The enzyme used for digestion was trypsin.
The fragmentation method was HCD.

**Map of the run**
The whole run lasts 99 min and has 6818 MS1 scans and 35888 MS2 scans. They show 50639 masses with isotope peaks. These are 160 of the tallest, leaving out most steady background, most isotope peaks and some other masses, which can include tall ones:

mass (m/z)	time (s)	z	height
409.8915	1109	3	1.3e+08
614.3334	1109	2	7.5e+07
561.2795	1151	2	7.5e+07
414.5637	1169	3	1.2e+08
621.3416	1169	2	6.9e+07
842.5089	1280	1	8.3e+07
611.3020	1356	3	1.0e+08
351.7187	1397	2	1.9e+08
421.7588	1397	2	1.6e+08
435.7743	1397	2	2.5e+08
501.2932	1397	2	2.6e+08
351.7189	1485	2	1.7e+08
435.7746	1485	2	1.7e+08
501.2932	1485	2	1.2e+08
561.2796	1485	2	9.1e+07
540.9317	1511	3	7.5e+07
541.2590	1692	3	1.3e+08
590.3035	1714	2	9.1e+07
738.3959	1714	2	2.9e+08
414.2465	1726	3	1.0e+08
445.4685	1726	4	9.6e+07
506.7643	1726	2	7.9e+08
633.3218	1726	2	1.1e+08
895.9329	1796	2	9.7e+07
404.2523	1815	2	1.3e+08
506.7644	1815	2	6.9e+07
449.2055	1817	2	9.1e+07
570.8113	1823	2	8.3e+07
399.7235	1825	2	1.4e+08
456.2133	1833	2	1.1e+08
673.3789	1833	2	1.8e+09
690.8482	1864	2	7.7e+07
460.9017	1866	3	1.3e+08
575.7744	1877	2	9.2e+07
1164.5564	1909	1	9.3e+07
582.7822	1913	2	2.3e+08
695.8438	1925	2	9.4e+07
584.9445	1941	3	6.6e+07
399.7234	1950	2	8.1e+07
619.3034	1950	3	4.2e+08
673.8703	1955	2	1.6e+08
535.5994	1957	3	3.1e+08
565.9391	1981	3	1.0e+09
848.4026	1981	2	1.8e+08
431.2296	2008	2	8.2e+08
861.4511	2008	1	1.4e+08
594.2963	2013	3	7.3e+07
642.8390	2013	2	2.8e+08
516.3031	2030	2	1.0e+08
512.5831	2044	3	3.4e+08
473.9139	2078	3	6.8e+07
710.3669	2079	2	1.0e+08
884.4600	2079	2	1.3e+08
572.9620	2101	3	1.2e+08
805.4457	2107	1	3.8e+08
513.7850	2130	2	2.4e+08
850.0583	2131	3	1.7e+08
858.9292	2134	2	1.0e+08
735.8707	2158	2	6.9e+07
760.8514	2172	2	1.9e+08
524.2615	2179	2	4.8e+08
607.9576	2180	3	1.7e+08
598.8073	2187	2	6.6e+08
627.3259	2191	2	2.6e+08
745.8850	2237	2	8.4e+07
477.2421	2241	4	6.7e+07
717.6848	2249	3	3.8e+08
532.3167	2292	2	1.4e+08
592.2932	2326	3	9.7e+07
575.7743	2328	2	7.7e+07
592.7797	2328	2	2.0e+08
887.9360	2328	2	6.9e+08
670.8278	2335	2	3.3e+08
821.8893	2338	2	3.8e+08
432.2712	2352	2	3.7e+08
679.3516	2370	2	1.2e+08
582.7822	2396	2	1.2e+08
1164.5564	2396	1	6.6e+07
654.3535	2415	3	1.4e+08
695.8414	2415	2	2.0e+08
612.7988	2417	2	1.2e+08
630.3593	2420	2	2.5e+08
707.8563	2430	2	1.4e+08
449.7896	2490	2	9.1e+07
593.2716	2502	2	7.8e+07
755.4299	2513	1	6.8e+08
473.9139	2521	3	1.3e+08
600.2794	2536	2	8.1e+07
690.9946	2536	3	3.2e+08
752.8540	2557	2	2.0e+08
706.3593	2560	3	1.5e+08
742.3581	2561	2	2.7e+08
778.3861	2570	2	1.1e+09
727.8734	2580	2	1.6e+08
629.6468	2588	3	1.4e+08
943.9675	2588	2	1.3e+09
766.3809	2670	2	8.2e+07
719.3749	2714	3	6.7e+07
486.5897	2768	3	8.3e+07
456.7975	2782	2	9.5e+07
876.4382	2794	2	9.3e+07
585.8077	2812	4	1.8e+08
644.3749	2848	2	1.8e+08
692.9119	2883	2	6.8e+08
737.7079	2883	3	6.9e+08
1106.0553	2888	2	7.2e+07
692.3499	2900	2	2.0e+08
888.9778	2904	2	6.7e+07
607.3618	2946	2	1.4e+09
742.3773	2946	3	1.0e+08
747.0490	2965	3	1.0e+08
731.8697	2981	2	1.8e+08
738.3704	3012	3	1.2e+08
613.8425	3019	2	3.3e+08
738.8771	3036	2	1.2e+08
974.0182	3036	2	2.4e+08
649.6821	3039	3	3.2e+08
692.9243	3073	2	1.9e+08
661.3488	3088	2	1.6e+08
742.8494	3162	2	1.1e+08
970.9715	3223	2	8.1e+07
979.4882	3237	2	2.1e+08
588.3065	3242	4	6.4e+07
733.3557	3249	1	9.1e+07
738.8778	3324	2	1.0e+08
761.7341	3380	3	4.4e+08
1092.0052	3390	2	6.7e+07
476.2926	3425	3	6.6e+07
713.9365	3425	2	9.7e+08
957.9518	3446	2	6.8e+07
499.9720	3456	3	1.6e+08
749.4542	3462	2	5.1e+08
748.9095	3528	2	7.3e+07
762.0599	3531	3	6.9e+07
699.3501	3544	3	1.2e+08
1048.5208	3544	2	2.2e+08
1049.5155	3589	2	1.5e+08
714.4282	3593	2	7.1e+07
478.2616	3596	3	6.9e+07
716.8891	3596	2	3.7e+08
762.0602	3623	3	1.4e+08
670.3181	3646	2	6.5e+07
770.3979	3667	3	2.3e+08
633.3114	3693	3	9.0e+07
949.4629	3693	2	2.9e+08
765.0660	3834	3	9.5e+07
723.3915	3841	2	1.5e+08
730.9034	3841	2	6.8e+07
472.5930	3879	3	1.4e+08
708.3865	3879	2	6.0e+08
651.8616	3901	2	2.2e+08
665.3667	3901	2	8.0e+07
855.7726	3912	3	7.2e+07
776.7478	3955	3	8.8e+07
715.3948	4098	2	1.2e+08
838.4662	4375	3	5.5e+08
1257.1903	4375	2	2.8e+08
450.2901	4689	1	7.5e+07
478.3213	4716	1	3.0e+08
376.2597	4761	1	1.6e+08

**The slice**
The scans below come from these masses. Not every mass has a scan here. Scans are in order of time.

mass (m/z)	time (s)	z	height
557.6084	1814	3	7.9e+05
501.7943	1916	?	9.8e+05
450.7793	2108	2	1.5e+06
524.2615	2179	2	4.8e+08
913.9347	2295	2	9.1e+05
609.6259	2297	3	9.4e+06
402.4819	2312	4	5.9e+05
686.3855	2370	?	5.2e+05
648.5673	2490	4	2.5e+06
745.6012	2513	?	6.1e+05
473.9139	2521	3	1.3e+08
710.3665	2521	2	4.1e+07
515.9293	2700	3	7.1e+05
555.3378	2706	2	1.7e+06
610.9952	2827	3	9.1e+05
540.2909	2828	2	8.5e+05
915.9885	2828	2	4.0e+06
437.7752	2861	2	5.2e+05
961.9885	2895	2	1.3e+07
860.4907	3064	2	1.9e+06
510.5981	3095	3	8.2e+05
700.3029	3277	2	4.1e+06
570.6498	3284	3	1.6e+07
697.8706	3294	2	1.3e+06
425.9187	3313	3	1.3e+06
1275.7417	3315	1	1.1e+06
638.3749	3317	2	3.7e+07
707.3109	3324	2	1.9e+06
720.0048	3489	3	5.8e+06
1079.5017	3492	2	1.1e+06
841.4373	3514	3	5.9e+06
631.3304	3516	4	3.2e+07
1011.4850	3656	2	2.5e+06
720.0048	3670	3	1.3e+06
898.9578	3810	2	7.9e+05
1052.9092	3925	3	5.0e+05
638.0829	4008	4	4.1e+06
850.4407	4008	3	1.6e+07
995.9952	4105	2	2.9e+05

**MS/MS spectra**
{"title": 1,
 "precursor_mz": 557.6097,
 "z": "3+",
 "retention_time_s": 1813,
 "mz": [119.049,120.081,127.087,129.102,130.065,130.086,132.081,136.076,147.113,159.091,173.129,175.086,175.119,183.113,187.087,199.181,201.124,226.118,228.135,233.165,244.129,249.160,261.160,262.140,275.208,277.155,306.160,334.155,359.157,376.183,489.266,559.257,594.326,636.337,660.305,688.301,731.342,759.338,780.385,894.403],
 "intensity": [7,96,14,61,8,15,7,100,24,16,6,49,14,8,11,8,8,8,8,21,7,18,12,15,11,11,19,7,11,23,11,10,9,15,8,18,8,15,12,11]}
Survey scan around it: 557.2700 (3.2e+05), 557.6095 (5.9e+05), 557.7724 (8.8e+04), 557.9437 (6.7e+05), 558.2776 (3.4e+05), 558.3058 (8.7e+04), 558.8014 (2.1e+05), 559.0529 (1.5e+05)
Assignment: SSRNNEAYLFINDK
P(correct): 0.99
Fragment ions:
* 147.113 = y1
* 262.140 = y2
* 376.183 = y3
* 489.266 = y4
* 636.337 = y5
* 559.257 = b5
* 688.301 = b6
* 759.338 = b7
* 129.102 = y1-H2O
* 130.086 = y1-NH3
* 244.129 = y2-H2O
* 359.157 = y3-NH3
* 660.305 = a6
* 731.342 = a7
* 228.135 = internal-IN
* 233.165 = internal-LF-CO
* 249.160 = internal-YL-CO
* 261.160 = internal-LF
* 277.155 = internal-YL
* 120.081 = immonium F
* 136.076 = immonium Y

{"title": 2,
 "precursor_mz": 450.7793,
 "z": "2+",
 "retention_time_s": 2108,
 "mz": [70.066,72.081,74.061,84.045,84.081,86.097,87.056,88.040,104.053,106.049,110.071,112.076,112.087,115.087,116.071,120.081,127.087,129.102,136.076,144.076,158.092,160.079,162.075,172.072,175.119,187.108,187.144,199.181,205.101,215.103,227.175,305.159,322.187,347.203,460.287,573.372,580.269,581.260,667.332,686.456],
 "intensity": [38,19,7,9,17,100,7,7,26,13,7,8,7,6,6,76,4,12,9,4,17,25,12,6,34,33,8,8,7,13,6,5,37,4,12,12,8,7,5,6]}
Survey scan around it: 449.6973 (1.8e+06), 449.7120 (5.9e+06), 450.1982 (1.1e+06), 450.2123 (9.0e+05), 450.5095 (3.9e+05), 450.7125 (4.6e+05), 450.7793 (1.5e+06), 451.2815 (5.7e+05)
Assignment: DVILIATR
P(correct): 0.99
Fragment ions:
* 175.119 = y1
* 347.203 = y3
* 460.287 = y4
* 573.372 = y5
* 686.456 = y6
* 215.103 = b2
* 158.092 = y1-NH3
* 88.040 = a1
* 187.108 = a2
* 72.081 = immonium V
* 74.061 = immonium T
* 86.097 = immonium L/I
* 112.087 = immonium R-NH3

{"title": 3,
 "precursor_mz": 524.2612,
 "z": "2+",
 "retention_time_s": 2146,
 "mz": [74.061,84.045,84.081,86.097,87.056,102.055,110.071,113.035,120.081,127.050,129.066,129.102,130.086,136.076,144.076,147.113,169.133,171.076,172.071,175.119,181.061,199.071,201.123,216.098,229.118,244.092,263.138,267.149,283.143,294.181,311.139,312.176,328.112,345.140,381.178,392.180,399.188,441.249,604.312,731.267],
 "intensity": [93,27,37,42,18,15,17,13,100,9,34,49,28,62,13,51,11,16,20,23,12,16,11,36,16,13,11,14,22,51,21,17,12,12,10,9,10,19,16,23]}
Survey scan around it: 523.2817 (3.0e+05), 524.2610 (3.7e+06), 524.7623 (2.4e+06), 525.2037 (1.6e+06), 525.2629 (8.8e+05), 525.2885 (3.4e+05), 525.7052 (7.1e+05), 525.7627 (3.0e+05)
Assignment: TNEVYFFK
P(correct): 0.99
Fragment ions:
* 147.113 = y1
* 294.181 = y2
* 441.249 = y3
* 604.312 = y4
* 216.098 = b2
* 345.140 = b3
* 129.102 = y1-H2O
* 130.086 = y1-NH3
* 199.071 = b2-NH3
* 328.112 = b3-NH3
* 74.061 = a1
* 201.123 = internal-EV-CO
* 229.118 = internal-EV
* 244.092 = internal-NE
* 263.138 = internal-VY
* 283.143 = internal-YF-CO
* 311.139 = internal-YF
* 392.180 = internal-EVY
* 84.045 = immonium E-H2O
* 84.081 = immonium K-NH3
* 87.056 = immonium N
* 102.055 = immonium E
* 120.081 = immonium F
* 136.076 = immonium Y

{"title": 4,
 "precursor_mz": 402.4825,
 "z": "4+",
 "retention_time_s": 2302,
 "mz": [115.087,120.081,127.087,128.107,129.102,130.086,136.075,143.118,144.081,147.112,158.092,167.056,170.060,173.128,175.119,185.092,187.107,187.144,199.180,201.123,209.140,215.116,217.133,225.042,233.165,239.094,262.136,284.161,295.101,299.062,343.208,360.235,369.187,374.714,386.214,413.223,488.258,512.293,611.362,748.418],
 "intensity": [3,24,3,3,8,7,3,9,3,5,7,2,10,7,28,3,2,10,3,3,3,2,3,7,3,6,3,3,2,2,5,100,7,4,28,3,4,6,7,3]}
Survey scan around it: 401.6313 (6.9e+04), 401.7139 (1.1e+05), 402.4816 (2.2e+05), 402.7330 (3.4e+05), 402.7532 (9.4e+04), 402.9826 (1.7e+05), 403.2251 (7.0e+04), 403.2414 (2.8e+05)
Assignment: VTTLLSPFHVVTHR
P(correct): 0.90
Fragment ions:
* 175.119 = y1
* 413.223 = y3
* 512.293 = y4
* 611.362 = y5
* 748.418 = y6
* 374.714 = y6^2+
* 201.123 = b2
* 158.092 = y1-NH3
* 488.258 = y8-NH3^2+
* 284.161 = b3-H2O
* 173.128 = a2
* 120.081 = immonium F

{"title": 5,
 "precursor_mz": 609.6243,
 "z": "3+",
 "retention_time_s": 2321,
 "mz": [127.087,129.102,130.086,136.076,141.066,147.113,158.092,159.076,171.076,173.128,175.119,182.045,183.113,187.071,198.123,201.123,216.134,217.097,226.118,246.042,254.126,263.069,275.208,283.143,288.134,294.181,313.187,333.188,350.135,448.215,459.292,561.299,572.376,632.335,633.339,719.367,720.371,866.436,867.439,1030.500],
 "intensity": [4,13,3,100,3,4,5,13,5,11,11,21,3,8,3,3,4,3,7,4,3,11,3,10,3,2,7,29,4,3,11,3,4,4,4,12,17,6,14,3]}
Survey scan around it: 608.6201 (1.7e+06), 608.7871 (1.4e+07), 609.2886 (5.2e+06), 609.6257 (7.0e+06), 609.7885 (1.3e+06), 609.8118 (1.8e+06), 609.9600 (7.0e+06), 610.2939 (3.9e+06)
Assignment: DM(ox)FPQGFETADLPSKK
P(correct): 0.90
Fragment ions:
* 147.113 = y1
* 275.208 = y2
* 459.292 = y4
* 572.376 = y5
* 263.069 = b2
* 129.102 = y1-H2O
* 130.086 = y1-NH3
Likely also present: DAYFSAIDGTR (2+), giving y1 175.119, b2 187.071, y3 333.188, b3 350.135, y4 448.215, y5 561.299, y6 632.335, y7 719.367, y8 866.436

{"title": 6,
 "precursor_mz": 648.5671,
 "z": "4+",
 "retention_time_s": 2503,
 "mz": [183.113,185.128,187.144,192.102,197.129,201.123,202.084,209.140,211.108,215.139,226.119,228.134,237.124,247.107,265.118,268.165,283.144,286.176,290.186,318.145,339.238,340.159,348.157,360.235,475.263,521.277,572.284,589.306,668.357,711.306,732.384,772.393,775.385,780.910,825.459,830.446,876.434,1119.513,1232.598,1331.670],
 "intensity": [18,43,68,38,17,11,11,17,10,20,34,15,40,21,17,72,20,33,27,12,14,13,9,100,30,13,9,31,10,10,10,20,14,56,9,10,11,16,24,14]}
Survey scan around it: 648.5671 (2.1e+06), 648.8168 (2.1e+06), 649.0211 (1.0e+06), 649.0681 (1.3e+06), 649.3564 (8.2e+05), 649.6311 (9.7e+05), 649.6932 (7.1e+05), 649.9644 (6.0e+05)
Assignment: ATYTLNSDGTVHVLNETWNDGKR
P(correct): 0.90
Fragment ions:
* 360.235 = y3
* 475.263 = y4
* 589.306 = y5
* 775.385 = y6
* 876.434 = y7
* 1119.513 = y9
* 1232.598 = y10
* 1331.670 = y11
* 572.284 = y5-NH3
* 318.145 = b3-H2O

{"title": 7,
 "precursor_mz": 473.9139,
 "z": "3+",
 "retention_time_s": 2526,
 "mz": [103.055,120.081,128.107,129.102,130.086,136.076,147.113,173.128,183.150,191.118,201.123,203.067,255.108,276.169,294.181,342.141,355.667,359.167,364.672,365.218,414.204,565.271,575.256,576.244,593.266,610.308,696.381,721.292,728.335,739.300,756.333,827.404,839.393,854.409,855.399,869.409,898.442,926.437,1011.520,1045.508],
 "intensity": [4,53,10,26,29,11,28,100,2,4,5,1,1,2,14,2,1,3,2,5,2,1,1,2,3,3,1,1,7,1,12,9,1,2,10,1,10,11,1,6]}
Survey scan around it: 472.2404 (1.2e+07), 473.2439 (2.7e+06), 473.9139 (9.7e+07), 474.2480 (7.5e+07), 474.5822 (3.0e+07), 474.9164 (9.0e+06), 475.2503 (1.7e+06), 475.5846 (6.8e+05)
Assignment: SLSDRFSYVAFK
P(correct): 0.90
Fragment ions:
* 147.113 = y1
* 294.181 = y2
* 365.218 = y3
* 610.308 = y10^2+
* 201.123 = b2
* 129.102 = y1-H2O
* 130.086 = y1-NH3
* 276.169 = y2-H2O
* 173.128 = a2
* 203.067 = internal-SD
* 359.167 = internal-SDR
* 120.081 = immonium F
* 136.076 = immonium Y

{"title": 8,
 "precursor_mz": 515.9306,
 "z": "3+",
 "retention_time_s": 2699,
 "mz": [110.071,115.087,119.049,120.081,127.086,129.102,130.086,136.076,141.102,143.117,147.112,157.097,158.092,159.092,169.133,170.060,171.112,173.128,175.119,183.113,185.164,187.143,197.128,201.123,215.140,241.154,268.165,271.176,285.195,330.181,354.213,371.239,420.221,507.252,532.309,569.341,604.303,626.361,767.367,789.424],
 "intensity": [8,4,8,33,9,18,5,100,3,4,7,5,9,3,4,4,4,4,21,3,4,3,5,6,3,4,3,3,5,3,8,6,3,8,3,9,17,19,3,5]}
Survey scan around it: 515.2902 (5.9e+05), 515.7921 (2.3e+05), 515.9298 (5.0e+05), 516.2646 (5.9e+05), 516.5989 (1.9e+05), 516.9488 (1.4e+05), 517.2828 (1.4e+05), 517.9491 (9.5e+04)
Assignment: (carb)-IKLSFM(ox)YPSSTGR
P(correct): 0.75
Other contenders: IK(carb)LSFM(ox)YPSSTGR - 0.15
The site of the modification is ambiguous.
Fragment ions, assuming the first:
* 175.119 = y1
* 420.221 = y4
* 507.252 = y5
* 604.303 = y6
* 767.367 = y7
* 157.097 = b1
* 285.195 = b2
* 158.092 = y1-NH3
* 268.165 = b2-NH3
* 129.102 = a1
* 173.128 = internal-LS-CO
* 183.113 = internal-LS-H2O
* 201.123 = internal-LS
* 120.081 = immonium F
* 136.076 = immonium Y

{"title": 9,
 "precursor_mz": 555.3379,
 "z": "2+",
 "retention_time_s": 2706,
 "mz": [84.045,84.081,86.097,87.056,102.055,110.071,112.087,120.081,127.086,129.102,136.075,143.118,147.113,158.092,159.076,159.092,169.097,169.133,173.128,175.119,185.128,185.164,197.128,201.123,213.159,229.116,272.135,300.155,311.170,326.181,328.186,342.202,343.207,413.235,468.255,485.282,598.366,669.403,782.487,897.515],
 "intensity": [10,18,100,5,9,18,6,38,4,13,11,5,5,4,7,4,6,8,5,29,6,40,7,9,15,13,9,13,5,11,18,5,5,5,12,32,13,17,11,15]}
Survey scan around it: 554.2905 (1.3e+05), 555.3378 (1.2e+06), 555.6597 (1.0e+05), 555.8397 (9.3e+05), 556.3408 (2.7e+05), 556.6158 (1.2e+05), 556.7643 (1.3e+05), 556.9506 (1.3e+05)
Assignment: VLDLAIPVNR
P(correct): 0.50
Other contenders: VLDLALPVNR - 0.50
I/L variants: identical fragment masses.
Fragment ions, assuming the first:
* 175.119 = y1
* 485.282 = y4
* 598.366 = y5
* 669.403 = y6
* 782.487 = y7
* 897.515 = y8
* 213.159 = b2
* 328.186 = b3
* 158.092 = y1-NH3
* 272.135 = y2-NH3
* 468.255 = y4-NH3
* 185.164 = a2
* 169.133 = internal-PV-CO
* 185.128 = internal-LA
* 197.128 = internal-PV
* 201.123 = internal-LD-CO
* 229.116 = internal-LD
* 300.155 = internal-DLA
* 311.170 = internal-PVN
* 342.202 = internal-LDL
* 86.097 = immonium L/I
* 87.056 = immonium N
* 112.087 = immonium R-NH3

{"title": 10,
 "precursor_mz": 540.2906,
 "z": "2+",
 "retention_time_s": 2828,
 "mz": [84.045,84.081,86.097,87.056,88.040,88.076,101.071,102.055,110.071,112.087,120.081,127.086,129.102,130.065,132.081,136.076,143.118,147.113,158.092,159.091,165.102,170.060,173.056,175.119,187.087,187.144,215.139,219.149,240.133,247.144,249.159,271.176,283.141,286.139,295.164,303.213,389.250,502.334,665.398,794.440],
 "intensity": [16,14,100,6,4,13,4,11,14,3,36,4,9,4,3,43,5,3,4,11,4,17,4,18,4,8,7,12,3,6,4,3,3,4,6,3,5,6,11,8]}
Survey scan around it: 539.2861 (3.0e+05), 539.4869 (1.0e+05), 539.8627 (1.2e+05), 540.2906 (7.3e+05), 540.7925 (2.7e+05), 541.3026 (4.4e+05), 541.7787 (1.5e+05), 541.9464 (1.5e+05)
Assignment: DGLEYITLR
P(correct): 0.99
Fragment ions:
* 175.119 = y1
* 389.250 = y3
* 502.334 = y4
* 665.398 = y5
* 794.440 = y6
* 173.056 = b2
* 286.139 = b3
* 158.092 = y1-NH3
* 271.176 = y2-NH3
* 88.040 = a1
* 187.144 = internal-IT-CO
* 215.139 = internal-IT
* 84.045 = immonium E-H2O
* 86.097 = immonium L/I
* 102.055 = immonium E
* 112.087 = immonium R-NH3
* 136.076 = immonium Y

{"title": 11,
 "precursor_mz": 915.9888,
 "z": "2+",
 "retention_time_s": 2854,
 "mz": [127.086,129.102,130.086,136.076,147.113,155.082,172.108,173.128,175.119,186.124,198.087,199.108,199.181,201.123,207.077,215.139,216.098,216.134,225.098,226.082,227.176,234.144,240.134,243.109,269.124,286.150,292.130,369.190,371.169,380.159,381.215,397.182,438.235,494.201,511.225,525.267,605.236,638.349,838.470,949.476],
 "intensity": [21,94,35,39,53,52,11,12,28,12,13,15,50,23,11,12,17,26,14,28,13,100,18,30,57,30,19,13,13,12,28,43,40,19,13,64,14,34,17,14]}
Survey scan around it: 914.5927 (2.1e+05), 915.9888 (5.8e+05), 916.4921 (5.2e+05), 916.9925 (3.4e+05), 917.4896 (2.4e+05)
Assignment: LLPGNQNQQSILSGFSK
P(correct): 0.99
Fragment ions:
* 147.113 = y1
* 234.144 = y2
* 381.215 = y3
* 438.235 = y4
* 525.267 = y5
* 638.349 = y6
* 838.470 = y8
* 227.176 = b2
* 129.102 = y1-H2O
* 130.086 = y1-NH3
* 216.134 = y2-H2O
* 199.181 = a2
* 269.124 = internal-PGN
* 292.130 = internal-SGF
* 371.169 = internal-QNQ
* 397.182 = internal-PGNQ
* 511.225 = internal-PGNQN

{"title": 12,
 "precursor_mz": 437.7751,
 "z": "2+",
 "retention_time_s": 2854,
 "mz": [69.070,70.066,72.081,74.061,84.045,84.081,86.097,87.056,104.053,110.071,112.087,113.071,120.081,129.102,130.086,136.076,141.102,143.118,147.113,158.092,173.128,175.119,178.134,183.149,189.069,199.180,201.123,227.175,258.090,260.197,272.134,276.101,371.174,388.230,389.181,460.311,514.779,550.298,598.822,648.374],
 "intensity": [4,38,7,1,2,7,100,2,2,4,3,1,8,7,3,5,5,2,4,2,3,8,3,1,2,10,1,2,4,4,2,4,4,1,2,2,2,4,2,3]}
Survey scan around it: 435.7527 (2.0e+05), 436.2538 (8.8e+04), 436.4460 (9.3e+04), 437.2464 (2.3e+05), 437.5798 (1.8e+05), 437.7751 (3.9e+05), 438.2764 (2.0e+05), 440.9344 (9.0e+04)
Assignment: ILGMSLLK
P(correct): 0.90
Fragment ions:
* 147.113 = y1
* 260.197 = y2
* 460.311 = y4
* 648.374 = y6
* 227.175 = b2
* 129.102 = y1-H2O
* 130.086 = y1-NH3
* 199.180 = a2
* 173.128 = internal-SL-CO
* 189.069 = internal-GM
* 201.123 = internal-SL
* 258.090 = internal-GMS-H2O
* 276.101 = internal-GMS
* 84.081 = immonium K-NH3
* 86.097 = immonium L/I
* 104.053 = immonium M

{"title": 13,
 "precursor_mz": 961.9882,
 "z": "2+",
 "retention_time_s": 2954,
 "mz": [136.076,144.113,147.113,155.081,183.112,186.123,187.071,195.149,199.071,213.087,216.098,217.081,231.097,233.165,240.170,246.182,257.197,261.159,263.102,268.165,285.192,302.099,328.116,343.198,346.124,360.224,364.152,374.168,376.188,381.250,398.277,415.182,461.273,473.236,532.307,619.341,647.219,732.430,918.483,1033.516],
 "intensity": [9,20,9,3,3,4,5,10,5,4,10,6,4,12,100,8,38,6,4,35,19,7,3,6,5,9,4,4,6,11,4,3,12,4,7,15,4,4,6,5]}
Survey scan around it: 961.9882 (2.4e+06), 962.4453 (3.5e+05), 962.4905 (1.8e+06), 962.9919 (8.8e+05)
Assignment: K(carb)ILFDTEDGEISATNVK
P(correct): 0.55
Other contenders: (carb)-KILFDTEDGEISATNVK - 0.35
The site of the modification is ambiguous.
Fragment ions, assuming the first:
* 147.113 = y1
* 246.182 = y2
* 360.224 = y3
* 461.273 = y4
* 532.307 = y5
* 619.341 = y6
* 732.430 = y7
* 918.483 = y9
* 1033.516 = y10
* 285.192 = b2
* 398.277 = b3
* 343.198 = y3-NH3
* 268.165 = b2-NH3
* 381.250 = b3-NH3
* 144.113 = a1
* 257.197 = a2
* 187.071 = internal-GE
* 199.071 = internal-DT-H2O
* 213.087 = internal-TE-H2O
* 216.098 = internal-TN
* 217.081 = internal-DT
* 231.097 = internal-TE
* 233.165 = internal-LF-CO
* 261.159 = internal-LF
* 263.102 = internal-FD
* 302.099 = internal-EDG
* 328.116 = internal-DTE-H2O
* 346.124 = internal-DTE
* 364.152 = internal-FDT
* 374.168 = internal-SATN
* 376.188 = internal-LFD
* 415.182 = internal-DGEI

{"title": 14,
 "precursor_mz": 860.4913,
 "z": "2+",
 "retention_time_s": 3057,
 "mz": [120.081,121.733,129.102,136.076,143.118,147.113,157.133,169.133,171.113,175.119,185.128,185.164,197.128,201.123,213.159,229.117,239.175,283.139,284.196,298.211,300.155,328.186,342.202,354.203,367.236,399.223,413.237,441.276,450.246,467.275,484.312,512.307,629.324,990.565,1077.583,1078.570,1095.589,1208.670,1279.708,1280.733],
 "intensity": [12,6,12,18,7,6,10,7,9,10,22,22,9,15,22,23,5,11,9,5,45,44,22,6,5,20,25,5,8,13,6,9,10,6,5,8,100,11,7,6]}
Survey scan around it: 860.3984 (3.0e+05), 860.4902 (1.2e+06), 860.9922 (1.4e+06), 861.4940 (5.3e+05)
Assignment: VLDLAIPVNRPGQLQS
P(correct): 0.30
Other contenders: VLDLAIPVNRPGQIQS - 0.30; VLDLALPVNRPGQLQS - 0.30
I/L variants: identical fragment masses.
Fragment ions, assuming the first:
* 629.324 = y6
* 1095.589 = y10
* 1208.670 = y11
* 1279.708 = y12
* 213.159 = b2
* 328.186 = b3
* 512.307 = b5
* 1077.583 = y10-H2O
* 1078.570 = y10-NH3
* 185.164 = a2
* 484.312 = a5
* 157.133 = internal-LA-CO
* 169.133 = internal-PV-CO
* 185.128 = internal-LA
* 197.128 = internal-PV
* 201.123 = internal-LD-CO
* 229.117 = internal-LD
* 283.139 = internal-PGQ
* 298.211 = internal-LAI
* 300.155 = internal-DLA
* 342.202 = internal-LDL
* 413.237 = internal-LDLA
* 467.275 = internal-PVNR

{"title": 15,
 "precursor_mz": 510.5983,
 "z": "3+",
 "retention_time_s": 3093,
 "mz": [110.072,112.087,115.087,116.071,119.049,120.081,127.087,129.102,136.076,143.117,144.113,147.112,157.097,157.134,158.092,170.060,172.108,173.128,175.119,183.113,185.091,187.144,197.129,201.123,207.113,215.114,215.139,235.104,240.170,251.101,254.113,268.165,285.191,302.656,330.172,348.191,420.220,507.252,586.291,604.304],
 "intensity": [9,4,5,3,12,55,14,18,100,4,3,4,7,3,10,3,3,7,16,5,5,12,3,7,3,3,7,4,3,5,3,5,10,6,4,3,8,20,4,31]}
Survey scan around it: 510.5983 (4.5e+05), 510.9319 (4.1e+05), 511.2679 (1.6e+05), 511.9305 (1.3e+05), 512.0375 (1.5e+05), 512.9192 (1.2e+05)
Assignment: IK(carb)LSFMYPSSTGR
P(correct): 0.45
Other contenders: (carb)-IKLSFMYPSSTGR - 0.40
The site of the modification is ambiguous.
Fragment ions, assuming the first:
* 175.119 = y1
* 420.220 = y4
* 507.252 = y5
* 604.304 = y6
* 302.656 = y6^2+
* 285.191 = b2
* 158.092 = y1-NH3
* 215.114 = y2-NH3
* 586.291 = y6-H2O
* 268.165 = b2-NH3
* 157.097 = internal-PS-CO
* 173.128 = internal-LS-CO
* 183.113 = internal-LS-H2O
* 185.091 = internal-PS
* 201.123 = internal-LS
* 348.191 = internal-LSF
* 112.087 = immonium R-NH3
* 120.081 = immonium F
* 136.076 = immonium Y

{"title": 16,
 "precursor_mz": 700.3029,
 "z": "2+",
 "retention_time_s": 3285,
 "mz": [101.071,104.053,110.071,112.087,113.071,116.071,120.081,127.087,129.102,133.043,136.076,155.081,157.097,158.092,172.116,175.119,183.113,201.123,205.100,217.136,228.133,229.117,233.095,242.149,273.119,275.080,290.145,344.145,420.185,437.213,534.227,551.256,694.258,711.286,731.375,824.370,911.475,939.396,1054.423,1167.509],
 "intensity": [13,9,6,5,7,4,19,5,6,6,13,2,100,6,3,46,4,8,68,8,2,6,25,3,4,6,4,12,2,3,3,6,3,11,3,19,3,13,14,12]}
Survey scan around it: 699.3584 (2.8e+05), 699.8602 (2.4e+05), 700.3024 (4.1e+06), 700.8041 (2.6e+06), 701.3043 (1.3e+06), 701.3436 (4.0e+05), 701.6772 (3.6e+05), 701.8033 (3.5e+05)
Assignment: TMLDDLC(cam)NFDR
P(correct): 0.99
Fragment ions:
* 175.119 = y1
* 290.145 = y2
* 437.213 = y3
* 551.256 = y4
* 711.286 = y5
* 824.370 = y6
* 939.396 = y7
* 1054.423 = y8
* 1167.509 = y9
* 233.095 = b2
* 158.092 = y1-NH3
* 273.119 = y2-NH3
* 420.185 = y3-NH3
* 534.227 = y4-NH3
* 694.258 = y5-NH3
* 205.100 = a2
* 201.123 = internal-LD-CO
* 229.117 = internal-LD
* 275.080 = internal-C(cam)N
* 344.145 = internal-LDD
* 104.053 = immonium M
* 112.087 = immonium R-NH3
* 120.081 = immonium F
* 133.043 = immonium C(cam)

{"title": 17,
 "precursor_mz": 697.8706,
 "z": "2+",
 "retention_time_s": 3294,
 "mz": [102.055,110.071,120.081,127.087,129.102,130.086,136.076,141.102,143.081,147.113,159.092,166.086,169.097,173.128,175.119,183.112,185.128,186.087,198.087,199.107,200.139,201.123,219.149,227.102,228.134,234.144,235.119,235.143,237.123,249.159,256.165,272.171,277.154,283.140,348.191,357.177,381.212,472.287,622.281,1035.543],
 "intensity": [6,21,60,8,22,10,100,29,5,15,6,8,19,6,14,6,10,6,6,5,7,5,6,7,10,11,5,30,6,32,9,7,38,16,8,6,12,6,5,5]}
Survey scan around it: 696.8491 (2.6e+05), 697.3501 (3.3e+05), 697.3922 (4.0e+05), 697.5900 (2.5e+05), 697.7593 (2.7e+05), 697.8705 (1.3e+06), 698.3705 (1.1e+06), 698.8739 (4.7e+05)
Assignment: YVPANLENIFSK
P(correct): 0.90
Fragment ions:
* 147.113 = y1
* 234.144 = y2
* 381.212 = y3
* 1035.543 = y9
* 129.102 = y1-H2O
* 130.086 = y1-NH3
* 235.143 = a2
* 141.102 = internal-PA-CO
* 169.097 = internal-PA
* 186.087 = internal-AN
* 200.139 = internal-NL-CO
* 228.134 = internal-NL
* 283.140 = internal-PAN
* 348.191 = internal-IFS
* 357.177 = internal-NLE
* 102.055 = immonium E
* 120.081 = immonium F
* 136.076 = immonium Y

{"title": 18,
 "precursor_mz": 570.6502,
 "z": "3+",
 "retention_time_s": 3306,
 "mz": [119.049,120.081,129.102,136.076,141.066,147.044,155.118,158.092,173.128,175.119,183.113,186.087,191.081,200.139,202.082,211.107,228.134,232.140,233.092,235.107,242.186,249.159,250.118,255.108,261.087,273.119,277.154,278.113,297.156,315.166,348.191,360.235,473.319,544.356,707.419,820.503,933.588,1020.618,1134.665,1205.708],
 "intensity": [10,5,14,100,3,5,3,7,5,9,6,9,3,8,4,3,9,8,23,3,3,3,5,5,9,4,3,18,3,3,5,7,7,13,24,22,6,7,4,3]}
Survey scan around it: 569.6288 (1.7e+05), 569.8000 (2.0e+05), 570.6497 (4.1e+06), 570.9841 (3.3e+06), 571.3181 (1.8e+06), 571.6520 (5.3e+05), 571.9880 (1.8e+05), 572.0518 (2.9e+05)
Assignment: YNLNANSIIYALKGR
P(correct): 0.50
Other contenders: YNLNANSILYALKGR - 0.50
I/L variants: identical fragment masses.
Fragment ions, assuming the first:
* 175.119 = y1
* 232.140 = y2
* 360.235 = y3
* 473.319 = y4
* 544.356 = y5
* 707.419 = y6
* 820.503 = y7
* 933.588 = y8
* 1020.618 = y9
* 1134.665 = y10
* 1205.708 = y11
* 278.113 = b2
* 158.092 = y1-NH3
* 261.087 = b2-NH3
* 250.118 = a2
* 186.087 = internal-NA
* 200.139 = internal-NL-CO
* 202.082 = internal-NS
* 228.134 = internal-NL
* 235.107 = internal-YA
* 242.186 = internal-LK
* 249.159 = internal-IY-CO
* 255.108 = internal-ANS-H2O
* 273.119 = internal-ANS
* 277.154 = internal-IY
* 297.156 = internal-NSI-H2O
* 315.166 = internal-NSI
* 348.191 = internal-IYA
* 136.076 = immonium Y

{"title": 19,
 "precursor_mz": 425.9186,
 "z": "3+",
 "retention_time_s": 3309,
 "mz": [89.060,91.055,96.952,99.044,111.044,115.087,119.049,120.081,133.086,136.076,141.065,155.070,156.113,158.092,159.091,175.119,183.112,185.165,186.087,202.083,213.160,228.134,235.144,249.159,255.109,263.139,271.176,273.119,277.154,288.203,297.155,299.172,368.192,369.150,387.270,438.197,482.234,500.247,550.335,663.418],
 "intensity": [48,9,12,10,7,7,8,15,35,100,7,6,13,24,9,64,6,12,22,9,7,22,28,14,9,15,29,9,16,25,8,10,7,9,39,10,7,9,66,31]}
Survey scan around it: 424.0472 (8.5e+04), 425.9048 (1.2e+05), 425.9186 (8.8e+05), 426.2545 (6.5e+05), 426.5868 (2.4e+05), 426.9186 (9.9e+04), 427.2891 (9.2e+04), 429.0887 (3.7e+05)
Assignment: INANSLLYVIR
P(correct): 0.99
Fragment ions:
* 175.119 = y1
* 288.203 = y2
* 387.270 = y3
* 550.335 = y4
* 663.418 = y5
* 228.134 = b2
* 299.172 = b3
* 500.247 = b5
* 158.092 = y1-NH3
* 482.234 = b5-H2O
* 271.176 = a3
* 185.165 = internal-VI-CO
* 186.087 = internal-NA
* 202.083 = internal-NS
* 213.160 = internal-VI
* 235.144 = internal-YV-CO
* 249.159 = internal-LY-CO
* 255.109 = internal-ANS-H2O
* 263.139 = internal-YV
* 273.119 = internal-ANS
* 277.154 = internal-LY
* 136.076 = immonium Y

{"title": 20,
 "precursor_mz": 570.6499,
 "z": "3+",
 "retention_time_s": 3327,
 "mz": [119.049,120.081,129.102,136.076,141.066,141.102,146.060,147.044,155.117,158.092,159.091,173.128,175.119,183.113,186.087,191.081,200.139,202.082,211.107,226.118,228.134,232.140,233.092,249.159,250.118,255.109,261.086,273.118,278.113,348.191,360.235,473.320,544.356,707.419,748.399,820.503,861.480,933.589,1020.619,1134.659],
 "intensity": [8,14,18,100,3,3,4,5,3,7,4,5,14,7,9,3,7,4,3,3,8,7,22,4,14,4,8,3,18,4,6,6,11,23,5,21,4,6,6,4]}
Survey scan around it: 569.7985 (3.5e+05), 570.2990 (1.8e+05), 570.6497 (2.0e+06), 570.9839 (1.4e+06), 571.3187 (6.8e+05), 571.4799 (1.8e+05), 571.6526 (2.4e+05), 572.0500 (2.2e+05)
Assignment: YNLNANSIIYALKGR
P(correct): 0.50
Other contenders: YNLNANSILYALKGR - 0.50
I/L variants: identical fragment masses.
Fragment ions, assuming the first:
* 175.119 = y1
* 232.140 = y2
* 360.235 = y3
* 473.320 = y4
* 544.356 = y5
* 707.419 = y6
* 820.503 = y7
* 933.589 = y8
* 1020.619 = y9
* 1134.659 = y10
* 278.113 = b2
* 158.092 = y1-NH3
* 261.086 = b2-NH3
* 250.118 = a2
* 186.087 = internal-NA
* 200.139 = internal-NL-CO
* 202.082 = internal-NS
* 228.134 = internal-NL
* 255.109 = internal-ANS-H2O
* 273.118 = internal-ANS
* 348.191 = internal-IYA
* 136.076 = immonium Y

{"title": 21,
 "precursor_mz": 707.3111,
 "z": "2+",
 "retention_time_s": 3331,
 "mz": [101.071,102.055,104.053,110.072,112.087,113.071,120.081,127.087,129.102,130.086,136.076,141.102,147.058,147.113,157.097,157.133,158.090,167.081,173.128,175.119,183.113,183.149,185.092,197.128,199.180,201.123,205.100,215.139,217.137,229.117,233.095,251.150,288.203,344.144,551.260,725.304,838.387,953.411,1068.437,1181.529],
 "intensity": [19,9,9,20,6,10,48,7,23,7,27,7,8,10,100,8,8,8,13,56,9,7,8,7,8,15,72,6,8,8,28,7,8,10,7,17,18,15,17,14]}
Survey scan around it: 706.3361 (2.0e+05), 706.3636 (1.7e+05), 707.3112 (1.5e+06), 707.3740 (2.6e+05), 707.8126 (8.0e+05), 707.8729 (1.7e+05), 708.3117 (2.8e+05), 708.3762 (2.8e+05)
Relative to scan 16, the neutral mass is about 14.02 Da heavier. The peaks in common include scan 16's b2, y1 and y4. Moved by the same mass: that scan's y5 to 725.304, y6 to 838.387, y7 to 953.411, y8 to 1068.437, y9 to 1181.529.
Assignment: TMLDDLC(pam)NFDR
P(correct): 0.90
Fragment ions:
* 175.119 = y1
* 551.260 = y4
* 725.304 = y5
* 838.387 = y6
* 953.411 = y7
* 1068.437 = y8
* 1181.529 = y9
* 233.095 = b2
* 158.090 = y1-NH3
* 205.100 = a2
* 201.123 = internal-LD-CO
* 229.117 = internal-LD
* 344.144 = internal-LDD
* 104.053 = immonium M
* 112.087 = immonium R-NH3
* 120.081 = immonium F

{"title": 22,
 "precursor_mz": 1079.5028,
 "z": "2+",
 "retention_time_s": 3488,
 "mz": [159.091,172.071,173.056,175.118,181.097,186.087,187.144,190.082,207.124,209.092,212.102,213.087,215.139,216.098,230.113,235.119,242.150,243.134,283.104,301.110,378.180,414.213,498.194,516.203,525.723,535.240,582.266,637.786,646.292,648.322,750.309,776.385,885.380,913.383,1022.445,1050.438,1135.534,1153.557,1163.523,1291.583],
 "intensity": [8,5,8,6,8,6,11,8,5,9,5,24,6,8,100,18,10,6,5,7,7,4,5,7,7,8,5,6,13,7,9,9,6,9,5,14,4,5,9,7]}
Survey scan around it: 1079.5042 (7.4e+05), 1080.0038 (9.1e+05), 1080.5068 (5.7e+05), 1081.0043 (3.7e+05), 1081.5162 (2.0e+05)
Assignment: DGQNTPHYHLQFFTLEPN
P(correct): 0.99
Fragment ions:
* 230.113 = y2
* 173.056 = b2
* 301.110 = b3
* 516.203 = b5
* 750.309 = b7
* 913.383 = b8
* 1050.438 = b9
* 525.723 = b9^2+
* 1163.523 = b10
* 582.266 = b10^2+
* 1291.583 = b11
* 646.292 = b11^2+
* 212.102 = y2-H2O
* 213.087 = y2-NH3
* 283.104 = b3-H2O
* 498.194 = b5-H2O
* 637.786 = b11-NH3^2+
* 885.380 = a8
* 1022.445 = a9
* 1135.534 = a10
* 186.087 = internal-GQ
* 187.144 = internal-TL-CO
* 207.124 = internal-PH-CO
* 215.139 = internal-TL
* 216.098 = internal-NT
* 235.119 = internal-PH
* 242.150 = internal-LQ
* 243.134 = internal-LE
* 414.213 = internal-YHL
* 535.240 = internal-PHYH
* 648.322 = internal-PHYHL
* 776.385 = internal-PHYHLQ

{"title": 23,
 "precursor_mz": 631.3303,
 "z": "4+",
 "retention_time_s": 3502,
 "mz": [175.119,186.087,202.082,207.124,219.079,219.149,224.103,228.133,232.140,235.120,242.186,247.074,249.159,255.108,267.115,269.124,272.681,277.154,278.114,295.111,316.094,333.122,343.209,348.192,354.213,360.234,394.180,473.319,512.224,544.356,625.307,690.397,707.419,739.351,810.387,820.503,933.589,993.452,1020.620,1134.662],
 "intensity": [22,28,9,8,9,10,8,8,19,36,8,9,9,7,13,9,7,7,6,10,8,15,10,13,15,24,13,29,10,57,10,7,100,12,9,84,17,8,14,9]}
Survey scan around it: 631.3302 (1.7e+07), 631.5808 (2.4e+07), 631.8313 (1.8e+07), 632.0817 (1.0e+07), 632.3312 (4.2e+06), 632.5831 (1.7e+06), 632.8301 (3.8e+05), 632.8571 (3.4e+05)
Assignment: NAM(ox)FVPHYNLNANSIIYALKGR
P(correct): 0.50
Other contenders: NAM(ox)FVPHYNLNANSILYALKGR - 0.50
I/L variants: identical fragment masses.
Fragment ions, assuming the first:
* 175.119 = y1
* 232.140 = y2
* 360.234 = y3
* 473.319 = y4
* 544.356 = y5
* 272.681 = y5^2+
* 707.419 = y6
* 354.213 = y6^2+
* 820.503 = y7
* 933.589 = y8
* 1020.620 = y9
* 1134.662 = y10
* 186.087 = b2
* 333.122 = b3
* 343.209 = y3-NH3
* 690.397 = y6-NH3
* 269.124 = b3-CH4SO
* 316.094 = b3-NH3
* 202.082 = internal-NS
* 207.124 = internal-PH-CO
* 219.079 = internal-AM(ox)
* 228.133 = internal-NL
* 235.120 = internal-PH
* 242.186 = internal-LK
* 249.159 = internal-IY-CO
* 267.115 = internal-M(ox)F-CO
* 277.154 = internal-IY
* 278.114 = internal-YN
* 295.111 = internal-M(ox)F
* 348.192 = internal-IYA
* 394.180 = internal-M(ox)FV
* 512.224 = internal-PHYN
* 625.307 = internal-PHYNL
* 739.351 = internal-PHYNLN

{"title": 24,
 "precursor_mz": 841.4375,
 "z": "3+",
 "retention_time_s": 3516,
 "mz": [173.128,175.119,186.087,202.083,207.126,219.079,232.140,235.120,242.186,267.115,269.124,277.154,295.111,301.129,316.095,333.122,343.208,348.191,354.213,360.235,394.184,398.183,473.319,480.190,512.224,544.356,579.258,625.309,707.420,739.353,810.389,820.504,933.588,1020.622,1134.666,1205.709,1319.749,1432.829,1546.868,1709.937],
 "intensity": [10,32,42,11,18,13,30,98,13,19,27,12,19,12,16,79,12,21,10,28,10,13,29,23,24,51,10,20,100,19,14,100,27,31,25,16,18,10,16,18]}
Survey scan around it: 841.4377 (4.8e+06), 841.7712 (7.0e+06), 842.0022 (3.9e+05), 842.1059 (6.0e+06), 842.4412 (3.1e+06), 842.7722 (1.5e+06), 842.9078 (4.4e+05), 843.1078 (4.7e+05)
Assignment: NAM(ox)FVPHYNLNANSIIYALKGR
P(correct): 0.50
Other contenders: NAM(ox)FVPHYNLNANSILYALKGR - 0.50
I/L variants: identical fragment masses.
Fragment ions, assuming the first:
* 175.119 = y1
* 232.140 = y2
* 360.235 = y3
* 473.319 = y4
* 544.356 = y5
* 707.420 = y6
* 354.213 = y6^2+
* 820.504 = y7
* 933.588 = y8
* 1020.622 = y9
* 1134.666 = y10
* 1205.709 = y11
* 1319.749 = y12
* 1432.829 = y13
* 1546.868 = y14
* 1709.937 = y15
* 186.087 = b2
* 333.122 = b3
* 480.190 = b4
* 579.258 = b5
* 343.208 = y3-NH3
* 269.124 = b3-CH4SO
* 316.095 = b3-NH3
* 398.183 = b7-H2O^2+
* 202.083 = internal-NS
* 207.126 = internal-PH-CO
* 219.079 = internal-AM(ox)
* 235.120 = internal-PH
* 242.186 = internal-LK
* 267.115 = internal-M(ox)F-CO
* 277.154 = internal-IY
* 295.111 = internal-M(ox)F
* 301.129 = internal-HY
* 348.191 = internal-IYA
* 512.224 = internal-PHYN
* 625.309 = internal-PHYNL
* 739.353 = internal-PHYNLN

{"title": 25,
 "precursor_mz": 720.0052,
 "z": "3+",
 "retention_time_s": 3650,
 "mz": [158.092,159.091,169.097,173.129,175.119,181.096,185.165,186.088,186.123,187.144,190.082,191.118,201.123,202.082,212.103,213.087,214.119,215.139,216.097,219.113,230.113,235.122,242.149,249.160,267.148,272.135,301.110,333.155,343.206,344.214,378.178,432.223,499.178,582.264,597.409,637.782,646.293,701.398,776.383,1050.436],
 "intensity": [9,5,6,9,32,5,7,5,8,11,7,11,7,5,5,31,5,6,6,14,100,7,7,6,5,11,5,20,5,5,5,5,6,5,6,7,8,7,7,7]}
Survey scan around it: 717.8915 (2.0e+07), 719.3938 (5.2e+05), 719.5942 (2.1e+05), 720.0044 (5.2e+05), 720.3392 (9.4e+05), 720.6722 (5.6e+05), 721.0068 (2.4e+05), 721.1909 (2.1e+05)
The same neutral mass as scan 22, at another charge, but 3 min later. The peaks in common include that scan's b3, b9, b10^2+, b11^2+ and y2.
Assignment: DGQNTPHYHLQFFTLEPN
P(correct): 0.90
Fragment ions:
* 230.113 = y2
* 301.110 = b3
* 1050.436 = b9
* 582.264 = b10^2+
* 646.293 = b11^2+
* 212.103 = y2-H2O
* 213.087 = y2-NH3
* 499.178 = b5-NH3
* 637.782 = b11-NH3^2+
* 776.383 = internal-PHYHLQ

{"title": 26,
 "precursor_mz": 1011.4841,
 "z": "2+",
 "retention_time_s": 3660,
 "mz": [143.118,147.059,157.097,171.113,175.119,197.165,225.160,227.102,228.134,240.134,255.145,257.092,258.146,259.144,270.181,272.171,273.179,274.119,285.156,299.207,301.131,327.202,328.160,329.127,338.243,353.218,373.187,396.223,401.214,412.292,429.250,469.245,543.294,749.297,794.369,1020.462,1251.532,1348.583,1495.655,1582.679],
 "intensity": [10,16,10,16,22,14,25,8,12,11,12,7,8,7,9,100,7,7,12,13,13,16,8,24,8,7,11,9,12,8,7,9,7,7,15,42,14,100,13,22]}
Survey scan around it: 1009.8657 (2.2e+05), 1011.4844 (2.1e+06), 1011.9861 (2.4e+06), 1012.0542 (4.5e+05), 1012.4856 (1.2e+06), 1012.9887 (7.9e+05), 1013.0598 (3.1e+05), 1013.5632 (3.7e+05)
Assignment: GVLGLSFPGC(pam)PETYEEPR
P(correct): 0.75
Fragment ions:
* 175.119 = y1
* 272.171 = y2
* 401.214 = y3
* 794.369 = y6
* 1020.462 = y8
* 1251.532 = y10
* 1348.583 = y11
* 1495.655 = y12
* 1582.679 = y13
* 157.097 = b2
* 270.181 = b3
* 327.202 = b4
* 255.145 = y2-NH3
* 299.207 = a4
* 143.118 = internal-LG-CO
* 171.113 = internal-LG
* 227.102 = internal-PE
* 240.134 = internal-GLS-H2O
* 258.146 = internal-GLS
* 329.127 = internal-PGC(pam)
* 749.297 = internal-PETYEE

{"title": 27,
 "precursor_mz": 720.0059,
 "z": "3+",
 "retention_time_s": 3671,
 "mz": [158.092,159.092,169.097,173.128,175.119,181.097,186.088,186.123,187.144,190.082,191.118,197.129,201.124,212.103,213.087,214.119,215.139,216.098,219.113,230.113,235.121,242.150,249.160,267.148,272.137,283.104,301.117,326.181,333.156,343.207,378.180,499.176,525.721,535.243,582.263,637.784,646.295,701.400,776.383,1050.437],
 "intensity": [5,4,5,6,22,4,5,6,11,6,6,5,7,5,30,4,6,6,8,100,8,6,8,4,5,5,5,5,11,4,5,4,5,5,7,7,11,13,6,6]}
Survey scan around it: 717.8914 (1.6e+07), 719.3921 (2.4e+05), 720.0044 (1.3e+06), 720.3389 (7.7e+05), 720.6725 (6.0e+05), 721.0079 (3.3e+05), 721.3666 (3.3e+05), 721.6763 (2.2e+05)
The same precursor as scan 25 and at about the same time. Shared peaks include that scan's b3, b9, b10^2+, b11^2+ and y2.
Assignment: DGQNTPHYHLQFFTLEPN
P(correct): 0.90
Fragment ions:
* 230.113 = y2
* 301.117 = b3
* 1050.437 = b9
* 525.721 = b9^2+
* 582.263 = b10^2+
* 646.295 = b11^2+
* 212.103 = y2-H2O
* 213.087 = y2-NH3
* 283.104 = b3-H2O
* 499.176 = b5-NH3
* 637.784 = b11-NH3^2+
* 158.092 = internal-GQ-CO
* 186.088 = internal-GQ
* 187.144 = internal-TL-CO
* 197.129 = internal-TL-H2O
* 215.139 = internal-TL
* 216.098 = internal-NT
* 235.121 = internal-PH
* 242.150 = internal-LQ
* 535.243 = internal-PHYH
* 776.383 = internal-PHYHLQ

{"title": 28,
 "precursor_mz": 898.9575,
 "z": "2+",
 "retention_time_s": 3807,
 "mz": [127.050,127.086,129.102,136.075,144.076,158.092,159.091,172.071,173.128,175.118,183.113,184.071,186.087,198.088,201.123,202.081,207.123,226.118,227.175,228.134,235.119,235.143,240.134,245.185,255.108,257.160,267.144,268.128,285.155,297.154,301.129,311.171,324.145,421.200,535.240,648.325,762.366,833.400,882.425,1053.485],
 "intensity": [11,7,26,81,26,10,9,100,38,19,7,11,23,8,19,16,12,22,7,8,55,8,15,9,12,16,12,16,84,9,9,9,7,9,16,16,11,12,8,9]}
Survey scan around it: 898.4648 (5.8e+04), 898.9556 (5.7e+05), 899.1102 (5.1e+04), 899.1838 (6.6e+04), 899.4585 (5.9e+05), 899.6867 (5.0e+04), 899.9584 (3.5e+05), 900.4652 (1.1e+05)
Assignment: NGIYAPHWNINANSLL
P(correct): 0.70
Fragment ions:
* 245.185 = y2
* 172.071 = b2
* 285.155 = b3
* 1053.485 = b9
* 833.400 = b15^2+
* 227.175 = y2-H2O
* 267.144 = b3-H2O
* 268.128 = b3-NH3
* 144.076 = a2
* 257.160 = a3
* 158.092 = internal-NA-CO
* 173.128 = internal-SL-CO
* 183.113 = internal-SL-H2O
* 184.071 = internal-NS-H2O
* 186.087 = internal-NA
* 201.123 = internal-SL
* 202.081 = internal-NS
* 207.123 = internal-PH-CO
* 228.134 = internal-NI
* 235.119 = internal-PH
* 301.129 = internal-WN
* 324.145 = internal-HW
* 421.200 = internal-PHW
* 535.240 = internal-PHWN
* 648.325 = internal-PHWNI
* 762.366 = internal-PHWNIN
* 136.075 = immonium Y
* 159.091 = immonium W

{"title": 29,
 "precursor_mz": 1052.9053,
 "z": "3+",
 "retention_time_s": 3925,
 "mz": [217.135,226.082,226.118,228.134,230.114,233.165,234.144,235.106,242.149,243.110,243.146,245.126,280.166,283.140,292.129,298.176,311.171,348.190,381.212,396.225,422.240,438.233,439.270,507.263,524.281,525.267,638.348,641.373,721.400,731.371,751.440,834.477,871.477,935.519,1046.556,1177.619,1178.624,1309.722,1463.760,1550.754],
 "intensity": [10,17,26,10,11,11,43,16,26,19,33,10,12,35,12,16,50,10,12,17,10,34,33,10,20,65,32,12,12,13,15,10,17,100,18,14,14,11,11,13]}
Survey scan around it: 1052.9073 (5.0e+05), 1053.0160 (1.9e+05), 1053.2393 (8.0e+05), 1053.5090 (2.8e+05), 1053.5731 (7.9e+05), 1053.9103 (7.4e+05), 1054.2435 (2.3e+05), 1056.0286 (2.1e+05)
Assignment: AIPVNKPGQLQSFLLSGTQNQPSLLSGFSK
P(correct): 0.90
Fragment ions:
* 234.144 = y2
* 381.212 = y3
* 438.233 = y4
* 525.267 = y5
* 638.348 = y6
* 751.440 = y7
* 935.519 = y9
* 1177.619 = y11
* 1463.760 = y14
* 1550.754 = y15
* 507.263 = y5-H2O
* 311.171 = y6-NH3^2+
* 1046.556 = y10-NH3
* 226.118 = internal-QP
* 230.114 = internal-TQ
* 235.106 = internal-SF
* 242.149 = internal-QL
* 243.110 = internal-QN
* 243.146 = internal-NK
* 280.166 = internal-PSL-H2O
* 283.140 = internal-PGQ
* 292.129 = internal-SGF
* 298.176 = internal-PSL
* 348.190 = internal-SFL
* 396.225 = internal-PGQL
* 524.281 = internal-PGQLQ
* 1178.624 = y11 13C

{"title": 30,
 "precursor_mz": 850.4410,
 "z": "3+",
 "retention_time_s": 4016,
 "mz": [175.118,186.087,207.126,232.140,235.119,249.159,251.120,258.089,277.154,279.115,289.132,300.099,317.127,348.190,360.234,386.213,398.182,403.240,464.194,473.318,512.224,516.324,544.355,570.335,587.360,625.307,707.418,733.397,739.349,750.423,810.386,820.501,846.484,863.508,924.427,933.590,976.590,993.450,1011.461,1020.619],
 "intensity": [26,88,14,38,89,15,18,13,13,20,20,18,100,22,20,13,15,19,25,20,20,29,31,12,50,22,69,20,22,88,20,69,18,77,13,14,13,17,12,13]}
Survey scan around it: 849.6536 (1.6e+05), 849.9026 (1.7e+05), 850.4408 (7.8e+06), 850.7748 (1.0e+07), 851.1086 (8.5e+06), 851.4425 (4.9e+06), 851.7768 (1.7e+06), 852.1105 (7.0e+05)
Assignment: NAMFVPHYNLNANSIIYALK(carb)GR
P(correct): 0.45
Other contenders: NAMFVPHYNLNANSILYALK(carb)GR - 0.45
I/L variants: identical fragment masses.
Fragment ions, assuming the first:
* 175.118 = y1
* 232.140 = y2
* 403.240 = y3
* 516.324 = y4
* 587.360 = y5
* 750.423 = y6
* 863.508 = y7
* 976.590 = y8
* 186.087 = b2
* 317.127 = b3
* 464.194 = b4
* 386.213 = y3-NH3
* 570.335 = y5-NH3
* 733.397 = y6-NH3
* 846.484 = y7-NH3
* 300.099 = b3-NH3
* 289.132 = a3
* 235.119 = internal-PH
* 249.159 = internal-IY-CO
* 251.120 = internal-MF-CO
* 277.154 = internal-IY
* 279.115 = internal-MF
* 348.190 = internal-IYA
* 398.182 = internal-PHY
* 512.224 = internal-PHYN
* 625.307 = internal-PHYNL
* 739.349 = internal-PHYNLN

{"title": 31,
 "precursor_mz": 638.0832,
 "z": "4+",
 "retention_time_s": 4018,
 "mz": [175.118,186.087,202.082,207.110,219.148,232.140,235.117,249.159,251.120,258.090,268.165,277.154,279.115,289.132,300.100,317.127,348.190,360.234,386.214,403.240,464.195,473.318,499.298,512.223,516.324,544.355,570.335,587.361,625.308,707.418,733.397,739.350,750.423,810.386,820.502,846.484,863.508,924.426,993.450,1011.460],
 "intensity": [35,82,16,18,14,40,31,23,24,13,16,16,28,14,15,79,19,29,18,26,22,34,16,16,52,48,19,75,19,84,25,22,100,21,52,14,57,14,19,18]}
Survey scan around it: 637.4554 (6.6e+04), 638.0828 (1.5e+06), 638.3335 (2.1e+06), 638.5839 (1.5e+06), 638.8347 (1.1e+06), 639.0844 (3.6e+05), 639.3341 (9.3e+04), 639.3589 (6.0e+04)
Assignment: NAMFVPHYNLNANSIIYALK(carb)GR
P(correct): 0.20
Other contenders: NAMFVPHYNLNANSILYALK(carb)GR - 0.20
I/L variants: identical fragment masses.
Fragment ions, assuming the first:
* 175.118 = y1
* 232.140 = y2
* 403.240 = y3
* 516.324 = y4
* 587.361 = y5
* 750.423 = y6
* 863.508 = y7
* 186.087 = b2
* 317.127 = b3
* 464.195 = b4
* 386.214 = y3-NH3
* 499.298 = y4-NH3
* 570.335 = y5-NH3
* 733.397 = y6-NH3
* 846.484 = y7-NH3
* 300.100 = b3-NH3
* 289.132 = a3
* 202.082 = internal-NS
* 235.117 = internal-PH
* 249.159 = internal-IY-CO
* 251.120 = internal-MF-CO
* 277.154 = internal-IY
* 279.115 = internal-MF
* 348.190 = internal-IYA
* 512.223 = internal-PHYN
* 625.308 = internal-PHYNL
* 739.350 = internal-PHYNLN

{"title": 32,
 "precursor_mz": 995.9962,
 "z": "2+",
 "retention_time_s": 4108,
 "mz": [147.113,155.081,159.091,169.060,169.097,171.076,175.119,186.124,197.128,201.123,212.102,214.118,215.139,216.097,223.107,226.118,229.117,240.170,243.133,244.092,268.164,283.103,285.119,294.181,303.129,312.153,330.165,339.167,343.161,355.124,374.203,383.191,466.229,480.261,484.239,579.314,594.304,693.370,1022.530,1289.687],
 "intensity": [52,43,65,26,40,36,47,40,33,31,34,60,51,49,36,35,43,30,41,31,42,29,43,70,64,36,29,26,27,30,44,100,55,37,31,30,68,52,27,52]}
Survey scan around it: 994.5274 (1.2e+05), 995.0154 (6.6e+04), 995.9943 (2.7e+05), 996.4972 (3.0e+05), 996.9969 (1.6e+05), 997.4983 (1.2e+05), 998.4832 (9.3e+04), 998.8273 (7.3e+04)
Assignment: STGGVEGNPGIDTIVNWFK
P(correct): 0.90
Fragment ions:
* 147.113 = y1
* 294.181 = y2
* 480.261 = y3
* 594.304 = y4
* 693.370 = y5
* 1022.530 = y8
* 1289.687 = y11
* 303.129 = b4
* 171.076 = b2-H2O
* 285.119 = b4-H2O
* 214.118 = internal-GGV
* 216.097 = internal-TGG
* 268.164 = internal-PGI
* 312.153 = internal-IDT-H2O
* 330.165 = internal-IDT
* 343.161 = internal-GGVE
* 383.191 = internal-PGID
* 484.239 = internal-PGIDT
* 159.091 = immonium W

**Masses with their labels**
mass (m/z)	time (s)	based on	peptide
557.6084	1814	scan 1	SSRNNEAYLFINDK
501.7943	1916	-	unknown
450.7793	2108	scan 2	DVILIATR
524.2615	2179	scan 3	TNEVYFFK
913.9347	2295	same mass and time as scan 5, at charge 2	DM(ox)FPQGFETADLPSKK
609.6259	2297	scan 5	DM(ox)FPQGFETADLPSKK
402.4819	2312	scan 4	VTTLLSPFHVVTHR
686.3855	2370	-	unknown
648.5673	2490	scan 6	ATYTLNSDGTVHVLNETWNDGKR
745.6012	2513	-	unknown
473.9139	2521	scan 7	SLSDRFSYVAFK
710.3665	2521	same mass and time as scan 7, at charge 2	SLSDRFSYVAFK
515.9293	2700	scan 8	(carb)-IKLSFM(ox)YPSSTGR (site uncertain)
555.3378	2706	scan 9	VLDLAIPVNR (I or L uncertain)
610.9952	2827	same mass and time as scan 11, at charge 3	LLPGNQNQQSILSGFSK
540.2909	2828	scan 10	DGLEYITLR
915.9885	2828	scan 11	LLPGNQNQQSILSGFSK
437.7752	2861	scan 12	ILGMSLLK
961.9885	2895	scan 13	K(carb)ILFDTEDGEISATNVK (site uncertain)
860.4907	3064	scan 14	VLDLAIPVNRPGQLQS (I or L uncertain)
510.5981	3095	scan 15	IK(carb)LSFMYPSSTGR (site uncertain)
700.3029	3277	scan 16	TMLDDLC(cam)NFDR
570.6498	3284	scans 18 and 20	YNLNANSIIYALKGR (I or L uncertain)
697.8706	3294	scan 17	YVPANLENIFSK
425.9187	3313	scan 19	INANSLLYVIR
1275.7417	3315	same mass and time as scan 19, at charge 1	INANSLLYVIR
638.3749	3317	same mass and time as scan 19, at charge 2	INANSLLYVIR
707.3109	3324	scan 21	TMLDDLC(pam)NFDR
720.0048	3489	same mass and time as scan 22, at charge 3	DGQNTPHYHLQFFTLEPN
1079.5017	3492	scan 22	DGQNTPHYHLQFFTLEPN
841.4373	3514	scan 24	NAM(ox)FVPHYNLNANSIIYALKGR (I or L uncertain)
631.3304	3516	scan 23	NAM(ox)FVPHYNLNANSIIYALKGR (I or L uncertain)
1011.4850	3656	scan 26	GVLGLSFPGC(pam)PETYEEPR (uncertain)
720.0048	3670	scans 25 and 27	DGQNTPHYHLQFFTLEPN
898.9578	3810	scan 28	NGIYAPHWNINANSLL (uncertain)
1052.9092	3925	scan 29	AIPVNKPGQLQSFLLSGTQNQPSLLSGFSK
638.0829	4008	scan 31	NAMFVPHYNLNANSIIYALK(carb)GR (only a guess)
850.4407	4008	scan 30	NAMFVPHYNLNANSIIYALK(carb)GR (I or L uncertain)
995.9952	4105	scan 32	STGGVEGNPGIDTIVNWFK